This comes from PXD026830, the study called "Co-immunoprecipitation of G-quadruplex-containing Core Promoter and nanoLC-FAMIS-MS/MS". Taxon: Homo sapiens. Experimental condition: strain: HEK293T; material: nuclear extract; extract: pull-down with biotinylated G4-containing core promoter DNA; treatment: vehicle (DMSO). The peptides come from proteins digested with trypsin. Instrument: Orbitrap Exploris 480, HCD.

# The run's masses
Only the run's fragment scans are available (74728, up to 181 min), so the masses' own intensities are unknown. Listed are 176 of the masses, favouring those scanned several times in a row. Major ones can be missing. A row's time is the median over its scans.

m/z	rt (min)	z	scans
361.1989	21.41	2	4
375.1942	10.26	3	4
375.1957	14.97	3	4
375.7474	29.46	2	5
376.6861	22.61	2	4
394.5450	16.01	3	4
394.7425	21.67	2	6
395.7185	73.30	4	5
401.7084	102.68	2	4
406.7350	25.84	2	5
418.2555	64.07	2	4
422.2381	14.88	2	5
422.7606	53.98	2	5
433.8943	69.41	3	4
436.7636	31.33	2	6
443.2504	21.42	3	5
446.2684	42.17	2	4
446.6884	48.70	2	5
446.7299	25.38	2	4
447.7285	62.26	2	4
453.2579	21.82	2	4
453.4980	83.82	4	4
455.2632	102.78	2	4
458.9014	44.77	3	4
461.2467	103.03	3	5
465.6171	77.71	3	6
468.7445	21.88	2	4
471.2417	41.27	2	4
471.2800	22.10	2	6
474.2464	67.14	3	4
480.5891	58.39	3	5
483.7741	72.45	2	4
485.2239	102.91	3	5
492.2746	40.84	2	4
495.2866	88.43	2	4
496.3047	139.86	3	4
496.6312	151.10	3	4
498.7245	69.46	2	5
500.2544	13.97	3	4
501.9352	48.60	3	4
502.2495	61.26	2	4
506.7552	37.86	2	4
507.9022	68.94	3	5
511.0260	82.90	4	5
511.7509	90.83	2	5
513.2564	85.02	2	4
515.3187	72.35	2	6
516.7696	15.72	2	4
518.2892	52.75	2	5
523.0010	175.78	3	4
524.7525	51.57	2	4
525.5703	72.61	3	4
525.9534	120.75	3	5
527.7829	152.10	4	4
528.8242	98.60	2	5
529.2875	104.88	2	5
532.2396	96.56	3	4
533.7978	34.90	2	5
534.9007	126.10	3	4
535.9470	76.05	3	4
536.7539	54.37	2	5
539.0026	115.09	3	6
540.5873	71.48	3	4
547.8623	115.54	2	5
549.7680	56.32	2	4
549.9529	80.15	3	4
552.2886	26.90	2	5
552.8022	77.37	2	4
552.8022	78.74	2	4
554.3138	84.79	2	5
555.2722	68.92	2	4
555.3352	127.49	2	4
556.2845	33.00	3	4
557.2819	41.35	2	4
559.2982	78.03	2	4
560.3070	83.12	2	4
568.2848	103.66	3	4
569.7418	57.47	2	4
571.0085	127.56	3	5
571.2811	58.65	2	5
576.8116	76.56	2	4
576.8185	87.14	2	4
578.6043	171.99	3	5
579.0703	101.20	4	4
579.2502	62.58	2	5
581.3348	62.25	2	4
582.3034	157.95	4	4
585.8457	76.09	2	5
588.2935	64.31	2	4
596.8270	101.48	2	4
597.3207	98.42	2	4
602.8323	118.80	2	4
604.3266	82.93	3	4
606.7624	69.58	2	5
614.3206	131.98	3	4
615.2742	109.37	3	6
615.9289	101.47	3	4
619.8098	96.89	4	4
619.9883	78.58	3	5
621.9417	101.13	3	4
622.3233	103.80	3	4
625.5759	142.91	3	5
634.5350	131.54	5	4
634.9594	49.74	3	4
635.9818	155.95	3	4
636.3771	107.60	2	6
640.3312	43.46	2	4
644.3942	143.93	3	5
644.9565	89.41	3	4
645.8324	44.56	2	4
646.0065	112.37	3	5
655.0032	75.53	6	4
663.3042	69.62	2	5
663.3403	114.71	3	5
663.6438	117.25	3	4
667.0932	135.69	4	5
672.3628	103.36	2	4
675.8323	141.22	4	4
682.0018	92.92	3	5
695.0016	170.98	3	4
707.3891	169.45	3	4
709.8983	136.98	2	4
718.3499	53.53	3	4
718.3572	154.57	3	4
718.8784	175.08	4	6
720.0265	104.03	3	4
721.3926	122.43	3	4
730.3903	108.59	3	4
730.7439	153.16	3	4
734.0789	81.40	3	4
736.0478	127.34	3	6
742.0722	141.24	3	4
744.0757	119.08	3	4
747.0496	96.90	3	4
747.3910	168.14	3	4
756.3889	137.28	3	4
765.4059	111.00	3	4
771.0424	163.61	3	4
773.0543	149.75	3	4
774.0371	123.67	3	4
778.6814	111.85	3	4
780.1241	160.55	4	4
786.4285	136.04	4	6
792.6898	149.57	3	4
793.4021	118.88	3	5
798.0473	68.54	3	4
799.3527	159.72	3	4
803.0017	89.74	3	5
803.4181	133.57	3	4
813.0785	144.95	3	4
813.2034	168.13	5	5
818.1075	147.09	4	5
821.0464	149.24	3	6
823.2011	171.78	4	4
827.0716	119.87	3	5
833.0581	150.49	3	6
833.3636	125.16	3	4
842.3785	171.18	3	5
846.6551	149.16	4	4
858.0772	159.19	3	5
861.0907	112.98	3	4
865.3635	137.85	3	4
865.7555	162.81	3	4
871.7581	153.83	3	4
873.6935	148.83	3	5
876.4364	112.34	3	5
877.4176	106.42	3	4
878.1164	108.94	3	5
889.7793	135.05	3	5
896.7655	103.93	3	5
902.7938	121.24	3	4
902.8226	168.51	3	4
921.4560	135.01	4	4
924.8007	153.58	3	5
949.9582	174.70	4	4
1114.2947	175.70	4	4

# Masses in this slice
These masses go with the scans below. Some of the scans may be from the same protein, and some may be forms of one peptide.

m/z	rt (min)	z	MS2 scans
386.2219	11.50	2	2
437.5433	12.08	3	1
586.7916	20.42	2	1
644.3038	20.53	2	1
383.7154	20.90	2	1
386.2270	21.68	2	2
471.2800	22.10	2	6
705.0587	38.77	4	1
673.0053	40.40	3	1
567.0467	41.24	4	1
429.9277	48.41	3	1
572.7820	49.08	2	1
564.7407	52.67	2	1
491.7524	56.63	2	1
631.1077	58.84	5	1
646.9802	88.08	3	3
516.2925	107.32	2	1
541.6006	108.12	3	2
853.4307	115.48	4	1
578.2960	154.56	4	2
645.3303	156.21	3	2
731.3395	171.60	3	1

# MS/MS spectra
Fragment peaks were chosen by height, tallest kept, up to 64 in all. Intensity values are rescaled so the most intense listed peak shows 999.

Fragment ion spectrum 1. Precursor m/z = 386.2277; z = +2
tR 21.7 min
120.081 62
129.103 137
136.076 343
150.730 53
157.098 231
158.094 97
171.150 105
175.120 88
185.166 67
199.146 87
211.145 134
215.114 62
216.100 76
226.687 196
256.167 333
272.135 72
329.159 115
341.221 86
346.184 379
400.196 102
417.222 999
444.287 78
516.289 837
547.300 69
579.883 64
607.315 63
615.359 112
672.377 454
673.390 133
Ranking:
1. VGVVAGGGR - 99%
Protein: Large ribosomal subunit protein uL2 (RPL8, P62917)
Fragment annotation:
129.103	a2
157.098	b2
158.094	y1-NH3
171.150	internal-VV-CO
175.120	y1
199.146	internal-VV
215.114	y2-NH3
256.167	b3
272.135	y3-NH3
329.159	y4-NH3
346.184	y4
400.196	y5-NH3
417.222	y5
516.289	y6
615.359	y7
672.377	y8

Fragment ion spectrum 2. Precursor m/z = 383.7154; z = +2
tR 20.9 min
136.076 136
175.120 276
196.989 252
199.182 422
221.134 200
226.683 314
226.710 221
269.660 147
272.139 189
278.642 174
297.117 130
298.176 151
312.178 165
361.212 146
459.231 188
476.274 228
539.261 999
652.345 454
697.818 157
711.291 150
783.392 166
Ranking: unknown

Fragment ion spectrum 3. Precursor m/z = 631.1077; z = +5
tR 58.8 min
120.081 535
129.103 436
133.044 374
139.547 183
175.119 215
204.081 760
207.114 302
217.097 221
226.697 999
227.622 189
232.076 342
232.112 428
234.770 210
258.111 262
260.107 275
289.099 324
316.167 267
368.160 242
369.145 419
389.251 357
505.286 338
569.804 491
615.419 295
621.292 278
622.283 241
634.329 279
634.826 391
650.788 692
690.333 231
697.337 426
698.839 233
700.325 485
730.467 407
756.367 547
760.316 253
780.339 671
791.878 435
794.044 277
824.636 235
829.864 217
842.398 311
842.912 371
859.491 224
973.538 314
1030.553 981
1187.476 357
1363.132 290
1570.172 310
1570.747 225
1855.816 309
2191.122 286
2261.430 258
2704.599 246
Ranking:
1. QEQINC(+57.02)VTREPLTADEEEALKQEHQR - 90%
Protein: Bromodomain adjacent to zinc finger domain protein 1A (BAZ1A, Q9NRL2)
Fragment annotation:
133.044	imm. C(cam)
175.119	y1
258.111	b2
368.160	b3-H2O
369.145	b3-NH3
505.286	y8^2
569.804	y9^2
621.292	b10-NH3^2
634.329	y10^2
634.826	y10^2+i
690.333	y11-NH3^2
697.337	y5
698.839	y11^2
756.367	y12^2
791.878	y13^2
842.398	y14^2

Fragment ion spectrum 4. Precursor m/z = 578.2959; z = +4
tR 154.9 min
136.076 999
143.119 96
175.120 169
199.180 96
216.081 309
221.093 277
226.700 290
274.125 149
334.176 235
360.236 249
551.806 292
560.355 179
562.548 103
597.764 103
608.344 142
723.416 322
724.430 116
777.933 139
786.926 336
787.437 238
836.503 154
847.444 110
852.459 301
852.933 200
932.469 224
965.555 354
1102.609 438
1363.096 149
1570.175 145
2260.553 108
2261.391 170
Ranking:
1. YGIIC(+57.02)MEDLIHEIYTVGKR - 99%
Protein: Large ribosomal subunit protein uL30 (RPL7, P18124)
Fragment annotation:
136.076	imm. Y
175.120	y1
221.093	b2
274.125	internal-IC(+57.02)
334.176	b3
360.236	y3
551.806	y9^2
560.355	y5
608.344	y10^2
723.416	y6
777.933	y13-H2O^2
786.926	y13^2
836.503	y7
852.459	y14^2
932.469	y15^2
965.555	y8
1102.609	y9

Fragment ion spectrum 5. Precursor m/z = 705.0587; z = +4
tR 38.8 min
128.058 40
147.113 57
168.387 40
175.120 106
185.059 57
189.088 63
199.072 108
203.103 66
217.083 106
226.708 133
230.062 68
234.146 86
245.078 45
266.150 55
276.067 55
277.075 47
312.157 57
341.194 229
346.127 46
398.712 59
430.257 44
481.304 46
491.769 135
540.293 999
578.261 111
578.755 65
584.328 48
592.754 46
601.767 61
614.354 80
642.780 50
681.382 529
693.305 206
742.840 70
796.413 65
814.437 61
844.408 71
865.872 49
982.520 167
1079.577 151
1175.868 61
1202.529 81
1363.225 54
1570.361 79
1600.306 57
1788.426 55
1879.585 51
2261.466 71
Ranking:
1. DTEQKELDQDMVTEDEDDPGSHKR - 99%
Protein: Bromodomain adjacent to zinc finger domain protein 1A (BAZ1A, Q9NRL2)
Fragment annotation:
175.120	y1
189.088	a2
199.072	b2-H2O
217.083	b2
245.078	internal-ED
341.194	y6^2
346.127	b3
398.712	y7^2
578.261	y10^2
584.328	y5
592.754	b10-H2O^2
601.767	b10^2
642.780	y11^2
681.382	y6
693.305	y12^2
742.840	y13^2
796.413	y7
844.408	b7
865.872	y15^2
1202.529	b10

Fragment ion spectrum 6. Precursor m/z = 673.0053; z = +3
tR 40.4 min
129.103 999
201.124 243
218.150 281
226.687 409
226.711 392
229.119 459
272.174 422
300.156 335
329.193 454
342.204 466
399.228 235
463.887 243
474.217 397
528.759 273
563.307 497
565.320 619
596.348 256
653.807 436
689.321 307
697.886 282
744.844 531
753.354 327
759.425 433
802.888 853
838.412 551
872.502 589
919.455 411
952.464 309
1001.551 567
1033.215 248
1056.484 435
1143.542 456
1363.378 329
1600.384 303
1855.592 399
Ranking:
1. LDLAVQAYSHQNNPHGPR - 99%
Protein: Gap junction gamma-1 protein (GJC1, P36383)
Fragment annotation:
201.124	a2
229.119	b2
272.174	y2
300.156	internal-DLA
329.193	y3
342.204	b3
399.228	internal-DLAV
528.759	y9^2
563.307	y5
653.807	y11^2
689.321	y12^2
744.844	y13-NH3^2
753.354	y13^2
802.888	y14^2
838.412	y15^2
919.455	y8
952.464	y17^2
1143.542	y10

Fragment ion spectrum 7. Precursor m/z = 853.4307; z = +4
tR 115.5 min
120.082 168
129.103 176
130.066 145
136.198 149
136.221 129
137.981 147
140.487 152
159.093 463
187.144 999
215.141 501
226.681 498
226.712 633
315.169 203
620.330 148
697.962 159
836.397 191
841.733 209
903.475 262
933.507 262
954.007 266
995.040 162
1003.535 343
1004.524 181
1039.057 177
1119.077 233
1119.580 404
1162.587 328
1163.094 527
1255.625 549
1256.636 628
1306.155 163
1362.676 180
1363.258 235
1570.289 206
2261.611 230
Ranking:
1. TILC(+57.02)NSLVWSC(+57.02)AVTGRPGLTYQEALESEKK - 90%
Protein: Bromodomain adjacent to zinc finger domain protein 1A (BAZ1A, Q9NRL2)
Fragment annotation:
129.103	y1-H2O
159.093	imm. W
187.144	a2
215.141	b2
315.169	internal-NSL
620.330	y5
903.475	y16^2
933.507	y8
954.007	y17^2
995.040	y18-NH3^2
1003.535	y18^2
1039.057	y19^2
1119.077	y20^2
1119.580	y20^2+i
1162.587	y21^2
1163.094	y21^2+i
1255.625	y22^2

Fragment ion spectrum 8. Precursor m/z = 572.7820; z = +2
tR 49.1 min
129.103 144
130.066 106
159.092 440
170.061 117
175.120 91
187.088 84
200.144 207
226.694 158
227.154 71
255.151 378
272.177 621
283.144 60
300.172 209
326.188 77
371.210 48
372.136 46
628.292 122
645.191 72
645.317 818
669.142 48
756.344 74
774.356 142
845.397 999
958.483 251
Ranking:
1. WLAEPNC(+57.02)VR - 99%
Protein: ATP-dependent RNA helicase DDX51 (DDX51, Q8N8A6)
Fragment annotation:
159.092	imm. W
175.120	y1
272.177	a2
300.172	b2
371.210	b3
372.136	internal-PNC(+57.02)
628.292	y5-NH3
645.317	y5
756.344	y6-H2O
774.356	y6
845.397	y7
958.483	y8

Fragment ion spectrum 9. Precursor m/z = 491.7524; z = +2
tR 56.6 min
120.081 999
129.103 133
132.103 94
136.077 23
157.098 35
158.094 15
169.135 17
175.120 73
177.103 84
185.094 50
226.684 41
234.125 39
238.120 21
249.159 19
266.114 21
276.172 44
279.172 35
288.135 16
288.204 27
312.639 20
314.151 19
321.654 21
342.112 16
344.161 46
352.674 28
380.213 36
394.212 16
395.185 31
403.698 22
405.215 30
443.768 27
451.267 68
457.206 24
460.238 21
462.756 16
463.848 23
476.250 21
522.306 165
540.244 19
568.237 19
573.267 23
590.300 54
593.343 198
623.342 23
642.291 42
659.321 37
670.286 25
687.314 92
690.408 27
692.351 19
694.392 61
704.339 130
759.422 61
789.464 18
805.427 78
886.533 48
Ranking:
1. FKEANNFL - 99%
Protein: Large ribosomal subunit protein uL30 (RPL7, P18124)
Fragment annotation:
120.081	imm. F
132.103	y1
276.172	b2
279.172	y2
344.161	b6-NH3^2
352.674	b6^2
405.215	b3
476.250	b4
573.267	b5-NH3
590.300	b5
687.314	b6-NH3
704.339	b6

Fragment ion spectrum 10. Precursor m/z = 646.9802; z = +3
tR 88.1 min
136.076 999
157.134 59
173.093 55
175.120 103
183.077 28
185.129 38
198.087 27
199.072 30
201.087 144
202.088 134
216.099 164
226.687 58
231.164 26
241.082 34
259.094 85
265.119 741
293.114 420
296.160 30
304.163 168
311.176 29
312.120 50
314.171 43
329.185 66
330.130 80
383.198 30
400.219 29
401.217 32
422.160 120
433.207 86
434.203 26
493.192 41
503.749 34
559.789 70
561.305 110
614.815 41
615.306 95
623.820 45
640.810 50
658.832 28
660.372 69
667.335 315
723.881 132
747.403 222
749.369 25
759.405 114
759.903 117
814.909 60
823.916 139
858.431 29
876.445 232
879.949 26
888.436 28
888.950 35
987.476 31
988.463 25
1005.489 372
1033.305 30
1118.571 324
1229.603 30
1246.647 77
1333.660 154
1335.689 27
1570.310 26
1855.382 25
Ranking:
1. YEEALSQLEESVKEER - 99%
Protein: ATP-dependent RNA helicase DDX51 (DDX51, Q8N8A6)
Fragment annotation:
136.076	imm. Y
157.134	internal-AL-CO
173.093	internal-EA-CO
175.120	y1
183.077	internal-EA-H2O
185.129	internal-AL
198.087	internal-SQ-H2O
201.087	internal-EA
216.099	internal-SQ
241.082	internal-EE-H2O
259.094	internal-EE
265.119	a2
293.114	b2
296.160	internal-EAL-H2O
304.163	y2
312.120	internal-EEA-H2O
314.171	internal-EAL
329.185	internal-LSQ
330.130	internal-EEA
400.219	internal-ALSQ
422.160	b3
433.207	y3
493.192	b4
559.789	y9^2
561.305	y4
614.815	y10-H2O^2
615.306	y10-NH3^2
623.820	y10^2
658.832	y11-NH3^2
660.372	y5
667.335	y11^2
723.881	y12^2
747.403	y6
759.405	y13^2
759.903	y13^2+i
814.909	y14-H2O^2
823.916	y14^2
858.431	y7-H2O
876.445	y7
888.436	y15^2
987.476	y8-H2O
988.463	y8-NH3
1005.489	y8
1118.571	y9
1229.603	y10-NH3
1246.647	y10
1333.660	y11

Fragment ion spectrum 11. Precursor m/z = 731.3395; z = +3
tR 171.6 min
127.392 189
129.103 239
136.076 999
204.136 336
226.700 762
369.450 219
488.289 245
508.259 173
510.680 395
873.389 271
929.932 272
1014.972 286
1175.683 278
Ranking:
1. YGIIC(+57.02)MEDLIHEIYTVGK and a calcium ion in place of two protons (+37.947 Da), position not fixed by the fragments - 40%
2. other - 60%
Protein: Large ribosomal subunit protein uL30 (RPL7, P18124), if the peptide is right
Fragment annotation:
129.103	y1-H2O
136.076	imm. Y
204.136	y2
873.389	y14^2
929.932	y15^2
1014.972	y17^2

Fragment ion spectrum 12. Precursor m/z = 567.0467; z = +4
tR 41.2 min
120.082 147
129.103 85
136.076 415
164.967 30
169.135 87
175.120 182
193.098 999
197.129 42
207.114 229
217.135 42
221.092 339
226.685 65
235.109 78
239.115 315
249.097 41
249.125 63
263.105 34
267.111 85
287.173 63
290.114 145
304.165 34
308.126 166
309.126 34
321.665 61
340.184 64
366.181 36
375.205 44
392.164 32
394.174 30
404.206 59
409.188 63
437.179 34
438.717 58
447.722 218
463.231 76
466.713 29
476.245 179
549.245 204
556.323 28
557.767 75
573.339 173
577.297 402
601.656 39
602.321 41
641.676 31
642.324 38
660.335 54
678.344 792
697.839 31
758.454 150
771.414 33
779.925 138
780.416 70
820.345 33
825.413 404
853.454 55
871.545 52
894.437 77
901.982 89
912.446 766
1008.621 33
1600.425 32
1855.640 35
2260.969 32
Ranking:
1. PVEHPFGGGNHQHIGKPSTIR - 90%
Protein: Large ribosomal subunit protein uL2 (RPL8, P62917)
Fragment annotation:
120.082	imm. F
169.135	a2
175.120	y1
197.129	b2
287.173	y5^2
463.231	b4
573.339	y5
601.656	y17^3
758.454	y7
771.414	y15-NH3^2
779.925	y15^2
853.454	y16^2
871.545	y8
901.982	y17^2

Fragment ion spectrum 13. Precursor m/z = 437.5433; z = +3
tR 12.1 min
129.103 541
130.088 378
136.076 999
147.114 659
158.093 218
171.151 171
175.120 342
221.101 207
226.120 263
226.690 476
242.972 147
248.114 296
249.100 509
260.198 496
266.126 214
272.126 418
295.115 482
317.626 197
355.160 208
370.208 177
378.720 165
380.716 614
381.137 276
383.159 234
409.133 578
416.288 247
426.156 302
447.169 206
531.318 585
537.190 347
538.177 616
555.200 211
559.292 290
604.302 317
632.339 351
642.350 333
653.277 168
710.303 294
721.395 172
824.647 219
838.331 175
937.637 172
Ranking:
1. QHC(+57.02)EPQDGVIK - 99%
Protein: Bromodomain adjacent to zinc finger domain protein 1A (BAZ1A, Q9NRL2)
Fragment annotation:
129.103	y1-H2O
130.088	y1-NH3
147.114	y1
226.120	internal-PQ
248.114	b2-H2O
249.100	b2-NH3
260.198	y2
266.126	b2
272.126	internal-DGV
317.626	b5-H2O^2
355.160	internal-EPQ
370.208	y7-NH3^2
378.720	y7^2
409.133	b3-NH3
416.288	y4
426.156	b3
531.318	y5
537.190	b4-H2O
538.177	b4-NH3
555.200	b4
642.350	y6-NH3

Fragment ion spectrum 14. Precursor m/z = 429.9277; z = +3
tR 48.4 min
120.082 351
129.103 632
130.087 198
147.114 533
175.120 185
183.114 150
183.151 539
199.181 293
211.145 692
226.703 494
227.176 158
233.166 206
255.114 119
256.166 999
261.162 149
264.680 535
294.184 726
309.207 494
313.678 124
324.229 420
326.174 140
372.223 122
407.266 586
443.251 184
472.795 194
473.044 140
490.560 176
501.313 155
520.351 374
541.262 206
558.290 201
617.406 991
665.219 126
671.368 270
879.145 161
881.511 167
Ranking:
1. KKDAIDPLLFK - 98%
Protein: Bromodomain adjacent to zinc finger domain protein 1A (BAZ1A, Q9NRL2)
Fragment annotation:
120.082	imm. F
129.103	b2^2
130.087	y1-NH3
147.114	y1
183.151	internal-PL-CO
199.181	internal-LL-CO
211.145	internal-PL
227.176	internal-LL
233.166	internal-LF-CO
261.162	internal-LF
294.184	y2
309.207	y5^2
324.229	internal-PLL
326.174	internal-IDP
372.223	b3
407.266	y3
520.351	y4
617.406	y5
671.368	b6
881.511	b8

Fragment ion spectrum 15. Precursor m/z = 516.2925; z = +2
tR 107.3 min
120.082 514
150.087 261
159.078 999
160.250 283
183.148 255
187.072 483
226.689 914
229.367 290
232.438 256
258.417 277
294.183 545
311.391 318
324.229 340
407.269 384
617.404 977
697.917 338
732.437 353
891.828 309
Against scan 14, the neutral mass is about 256.19 Da lighter. The peaks in common include scan 14's y2, y3 and y5.
Ranking:
1. DAIDPLLFK - 99%
Protein: Bromodomain adjacent to zinc finger domain protein 1A (BAZ1A, Q9NRL2)
Fragment annotation:
120.082	imm. F
159.078	a2
187.072	b2
294.183	y2
324.229	internal-PLL
407.269	y3
617.404	y5
732.437	y6

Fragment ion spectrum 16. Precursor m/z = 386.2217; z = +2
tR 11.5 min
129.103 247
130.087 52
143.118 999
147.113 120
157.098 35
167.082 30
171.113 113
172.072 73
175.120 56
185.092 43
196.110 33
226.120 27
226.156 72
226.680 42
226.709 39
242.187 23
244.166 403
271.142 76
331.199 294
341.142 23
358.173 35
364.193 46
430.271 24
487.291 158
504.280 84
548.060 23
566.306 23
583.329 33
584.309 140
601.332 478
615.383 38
Ranking:
1. GINGVSPK - 99%
Protein: Large ribosomal subunit protein uL30 (RPL7, P18124)
Fragment annotation:
129.103	y1-H2O
130.087	y1-NH3
143.118	a2
147.113	y1
157.098	internal-GV
167.082	internal-SP-H2O
171.113	b2
172.072	internal-NG
185.092	internal-SP
226.156	y2-H2O
244.166	y2
271.142	internal-NGV
331.199	y3
358.173	internal-NGVS
430.271	y4
487.291	y5
584.309	y6-NH3
601.332	y6

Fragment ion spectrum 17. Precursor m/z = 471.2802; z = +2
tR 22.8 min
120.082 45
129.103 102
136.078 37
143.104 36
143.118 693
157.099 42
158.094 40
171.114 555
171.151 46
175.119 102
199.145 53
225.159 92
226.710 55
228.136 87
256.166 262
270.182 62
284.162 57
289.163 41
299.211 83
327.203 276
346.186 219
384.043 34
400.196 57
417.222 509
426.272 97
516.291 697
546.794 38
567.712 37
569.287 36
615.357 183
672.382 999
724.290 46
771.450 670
Compared with scan 1, this peptide measures about 170.10 Da heavier. Shared peaks include scan 1's y1, y4, y5, y6, y7 and y8. Moved by the same mass: scan 1's b2 to 327.203 (b4 here), b3 to 426.272 (b5 here).
Ranking:
1. AVVGVVAGGGR - 99%
Protein: Large ribosomal subunit protein uL2 (RPL8, P62917)
Fragment annotation:
129.103	internal-VG-CO
143.118	a2
157.099	internal-VG
158.094	y1-NH3
171.114	b2
171.151	internal-VV-CO
175.119	y1
199.145	internal-VV
228.136	internal-VAG
256.166	internal-VVG
270.182	b3
289.163	y3
299.211	a4
327.203	b4
346.186	y4
400.196	y5-NH3
417.222	y5
426.272	b5
516.291	y6
615.357	y7
672.382	y8
771.450	y9

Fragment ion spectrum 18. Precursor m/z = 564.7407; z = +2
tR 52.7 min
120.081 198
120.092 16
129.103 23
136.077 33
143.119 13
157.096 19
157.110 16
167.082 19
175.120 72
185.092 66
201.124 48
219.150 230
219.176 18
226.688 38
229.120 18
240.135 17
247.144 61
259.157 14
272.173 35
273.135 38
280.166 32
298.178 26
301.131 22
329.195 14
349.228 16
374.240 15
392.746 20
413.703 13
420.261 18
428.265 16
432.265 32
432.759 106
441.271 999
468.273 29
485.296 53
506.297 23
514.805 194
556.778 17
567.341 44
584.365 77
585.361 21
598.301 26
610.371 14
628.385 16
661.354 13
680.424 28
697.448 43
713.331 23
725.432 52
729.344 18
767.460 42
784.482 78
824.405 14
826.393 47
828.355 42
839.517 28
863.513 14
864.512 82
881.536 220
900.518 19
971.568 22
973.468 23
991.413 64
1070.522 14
Ranking:
1. HYDDFFER - 90%
Protein: Bromodomain adjacent to zinc finger domain protein 1A (BAZ1A, Q9NRL2)
Fragment annotation:
120.081	imm. F
136.077	imm. Y
157.110	y1-H2O
175.120	y1
273.135	a2
301.131	b2
598.301	y4
713.331	y5
828.355	y6
991.413	y7

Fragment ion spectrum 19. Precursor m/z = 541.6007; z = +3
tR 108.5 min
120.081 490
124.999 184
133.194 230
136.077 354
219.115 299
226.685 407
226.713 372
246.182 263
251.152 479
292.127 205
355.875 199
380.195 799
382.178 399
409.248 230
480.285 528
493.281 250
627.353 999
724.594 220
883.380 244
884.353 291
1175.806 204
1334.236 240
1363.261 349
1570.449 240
Ranking:
1. LHEIC(+57.02)DDIFAYVK - 99%
Protein: Bromodomain adjacent to zinc finger domain protein 1A (BAZ1A, Q9NRL2)
Fragment annotation:
120.081	imm. F
136.077	imm. Y
219.115	internal-FA
246.182	y2
251.152	b2
380.195	b3
382.178	internal-FAY
409.248	y3
480.285	y4
493.281	b4
627.353	y5
883.380	b7

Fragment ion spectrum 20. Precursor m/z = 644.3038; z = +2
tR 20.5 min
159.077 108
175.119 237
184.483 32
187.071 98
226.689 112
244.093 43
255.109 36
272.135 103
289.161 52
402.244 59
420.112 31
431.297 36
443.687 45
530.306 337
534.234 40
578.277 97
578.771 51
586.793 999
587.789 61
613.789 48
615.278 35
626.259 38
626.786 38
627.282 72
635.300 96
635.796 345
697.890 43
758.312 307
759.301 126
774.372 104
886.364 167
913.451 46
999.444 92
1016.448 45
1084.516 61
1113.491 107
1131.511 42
Ranking:
1. DAGNREDQINR - 99%
Protein: Large ribosomal subunit protein uL30 (RPL7, P18124)
Fragment annotation:
159.077	a2
175.119	y1
187.071	b2
244.093	b3
272.135	y2-NH3
289.161	y2
402.244	y3
443.687	b8^2
530.306	y4
578.277	y10-NH3^2
586.793	y10^2
626.259	b6-NH3
635.300	prec-H2O^2
635.796	prec-NH3^2
758.312	b7
774.372	y6
886.364	b8
913.451	y7-NH3
999.444	b9
1084.516	y9-NH3
1113.491	b10

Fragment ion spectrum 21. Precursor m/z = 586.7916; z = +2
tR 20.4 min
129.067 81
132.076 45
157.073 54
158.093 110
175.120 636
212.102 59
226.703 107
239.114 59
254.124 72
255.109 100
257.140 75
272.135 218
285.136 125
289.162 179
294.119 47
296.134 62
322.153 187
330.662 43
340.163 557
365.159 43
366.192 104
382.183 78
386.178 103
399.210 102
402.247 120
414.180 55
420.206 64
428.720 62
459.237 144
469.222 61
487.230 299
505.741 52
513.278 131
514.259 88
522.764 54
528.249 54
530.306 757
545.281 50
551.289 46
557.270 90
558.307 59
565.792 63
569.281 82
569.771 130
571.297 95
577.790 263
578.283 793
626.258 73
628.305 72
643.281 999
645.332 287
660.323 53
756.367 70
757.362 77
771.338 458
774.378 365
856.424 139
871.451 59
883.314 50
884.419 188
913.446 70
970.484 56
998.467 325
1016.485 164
Relative to scan 20, this peptide measures about 115.02 Da lighter. Shared peaks include that scan's y1, y2, y3, y4 and y6. Moved by the same mass, divided by the ion's charge: scan 20's b3 to 129.067 (b2 here), b7 to 643.281 (b6 here), b8 to 771.338 (b7 here), b8^2 to 386.178 (b7^2 here), b9 to 884.419 (b8 here).
Ranking:
1. AGNREDQINR - 99%
Protein: Large ribosomal subunit protein uL30 (RPL7, P18124)
Fragment annotation:
129.067	b2
158.093	y1-NH3
175.120	y1
272.135	y2-NH3
289.162	y2
382.183	b4-NH3
386.178	b7^2
399.210	b4
402.247	y3
513.278	y4-NH3
522.764	y8^2
528.249	b5
530.306	y4
577.790	prec-H2O^2
578.283	prec-NH3^2
626.258	b6-NH3
628.305	y5-NH3
643.281	b6
645.332	y5
756.367	y6-H2O
771.338	b7
774.378	y6
856.424	a8
884.419	b8
913.446	y7-NH3
998.467	b9

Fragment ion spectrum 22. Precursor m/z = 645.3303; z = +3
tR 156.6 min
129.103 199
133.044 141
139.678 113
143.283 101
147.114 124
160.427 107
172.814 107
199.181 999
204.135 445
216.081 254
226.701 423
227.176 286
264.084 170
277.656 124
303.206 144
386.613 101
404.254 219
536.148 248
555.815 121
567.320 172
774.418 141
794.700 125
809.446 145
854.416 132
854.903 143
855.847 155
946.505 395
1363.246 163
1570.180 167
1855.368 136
Ranking:
1. IIC(+57.02)MEDLIHEIYTVGK - 99%
Protein: Large ribosomal subunit protein uL30 (RPL7, P18124)
Fragment annotation:
129.103	y1-H2O
133.044	imm. C(cam)
147.114	y1
199.181	a2
204.135	y2
227.176	b2
303.206	y3
404.254	y4
567.320	y5
809.446	y7
854.416	y14^2
946.505	y8

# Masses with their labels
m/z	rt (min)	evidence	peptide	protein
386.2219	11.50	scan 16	GINGVSPK	RPL7
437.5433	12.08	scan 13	QHC(+57.02)EPQDGVIK	BAZ1A
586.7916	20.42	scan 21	AGNREDQINR	RPL7
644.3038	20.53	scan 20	DAGNREDQINR	RPL7
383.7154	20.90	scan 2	unknown	-
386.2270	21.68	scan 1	VGVVAGGGR	RPL8
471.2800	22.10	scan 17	AVVGVVAGGGR	RPL8
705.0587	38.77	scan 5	DTEQKELDQDMVTEDEDDPGSHKR	BAZ1A
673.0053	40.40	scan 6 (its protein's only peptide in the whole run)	LDLAVQAYSHQNNPHGPR	GJC1 (rests on one peptide)
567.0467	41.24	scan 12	PVEHPFGGGNHQHIGKPSTIR	RPL8
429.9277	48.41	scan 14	KKDAIDPLLFK	BAZ1A
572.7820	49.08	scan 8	WLAEPNC(+57.02)VR	DDX51
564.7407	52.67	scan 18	HYDDFFER	BAZ1A
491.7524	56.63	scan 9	FKEANNFL	RPL7
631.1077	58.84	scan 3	QEQINC(+57.02)VTREPLTADEEEALKQEHQR	BAZ1A
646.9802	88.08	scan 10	YEEALSQLEESVKEER	DDX51
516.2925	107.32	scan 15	DAIDPLLFK	BAZ1A
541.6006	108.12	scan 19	LHEIC(+57.02)DDIFAYVK	BAZ1A
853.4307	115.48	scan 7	TILC(+57.02)NSLVWSC(+57.02)AVTGRPGLTYQEALESEKK	BAZ1A
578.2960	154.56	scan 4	YGIIC(+57.02)MEDLIHEIYTVGKR	RPL7
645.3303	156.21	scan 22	IIC(+57.02)MEDLIHEIYTVGK	RPL7
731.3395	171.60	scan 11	YGIIC(+57.02)MEDLIHEIYTVGK with a calcium ion in place of two protons (+37.947 Da); the site is not settled (only a guess)	RPL7, if the peptide is right

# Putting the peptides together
- Scans 1, 12 and 17: 3 peptides of Large ribosomal subunit protein uL2 (RPL8, P62917). These scans cover residues 164-174 and 206-226 of its 257 residues.
- Scans 3, 5, 7, 13, 14, 15, 18 and 19: 8 peptides of Bromodomain adjacent to zinc finger domain protein 1A (BAZ1A, Q9NRL2). These scans cover residues 36-73, 101-113, 181-191, 230-240, 719-742 and 759-784 of its 1556 residues.
- Scans 4, 9, 16, 20, 21 and 22: 6 peptides of Large ribosomal subunit protein uL30 (RPL7, P18124). These scans cover residues 97-104, 182-208 and 232-242 of its 248 residues. Scan 11 may belong here too.
- Scans 8 and 10: 2 peptides of ATP-dependent RNA helicase DDX51 (DDX51, Q8N8A6). These scans cover residues 181-189 and 646-661 of its 666 residues.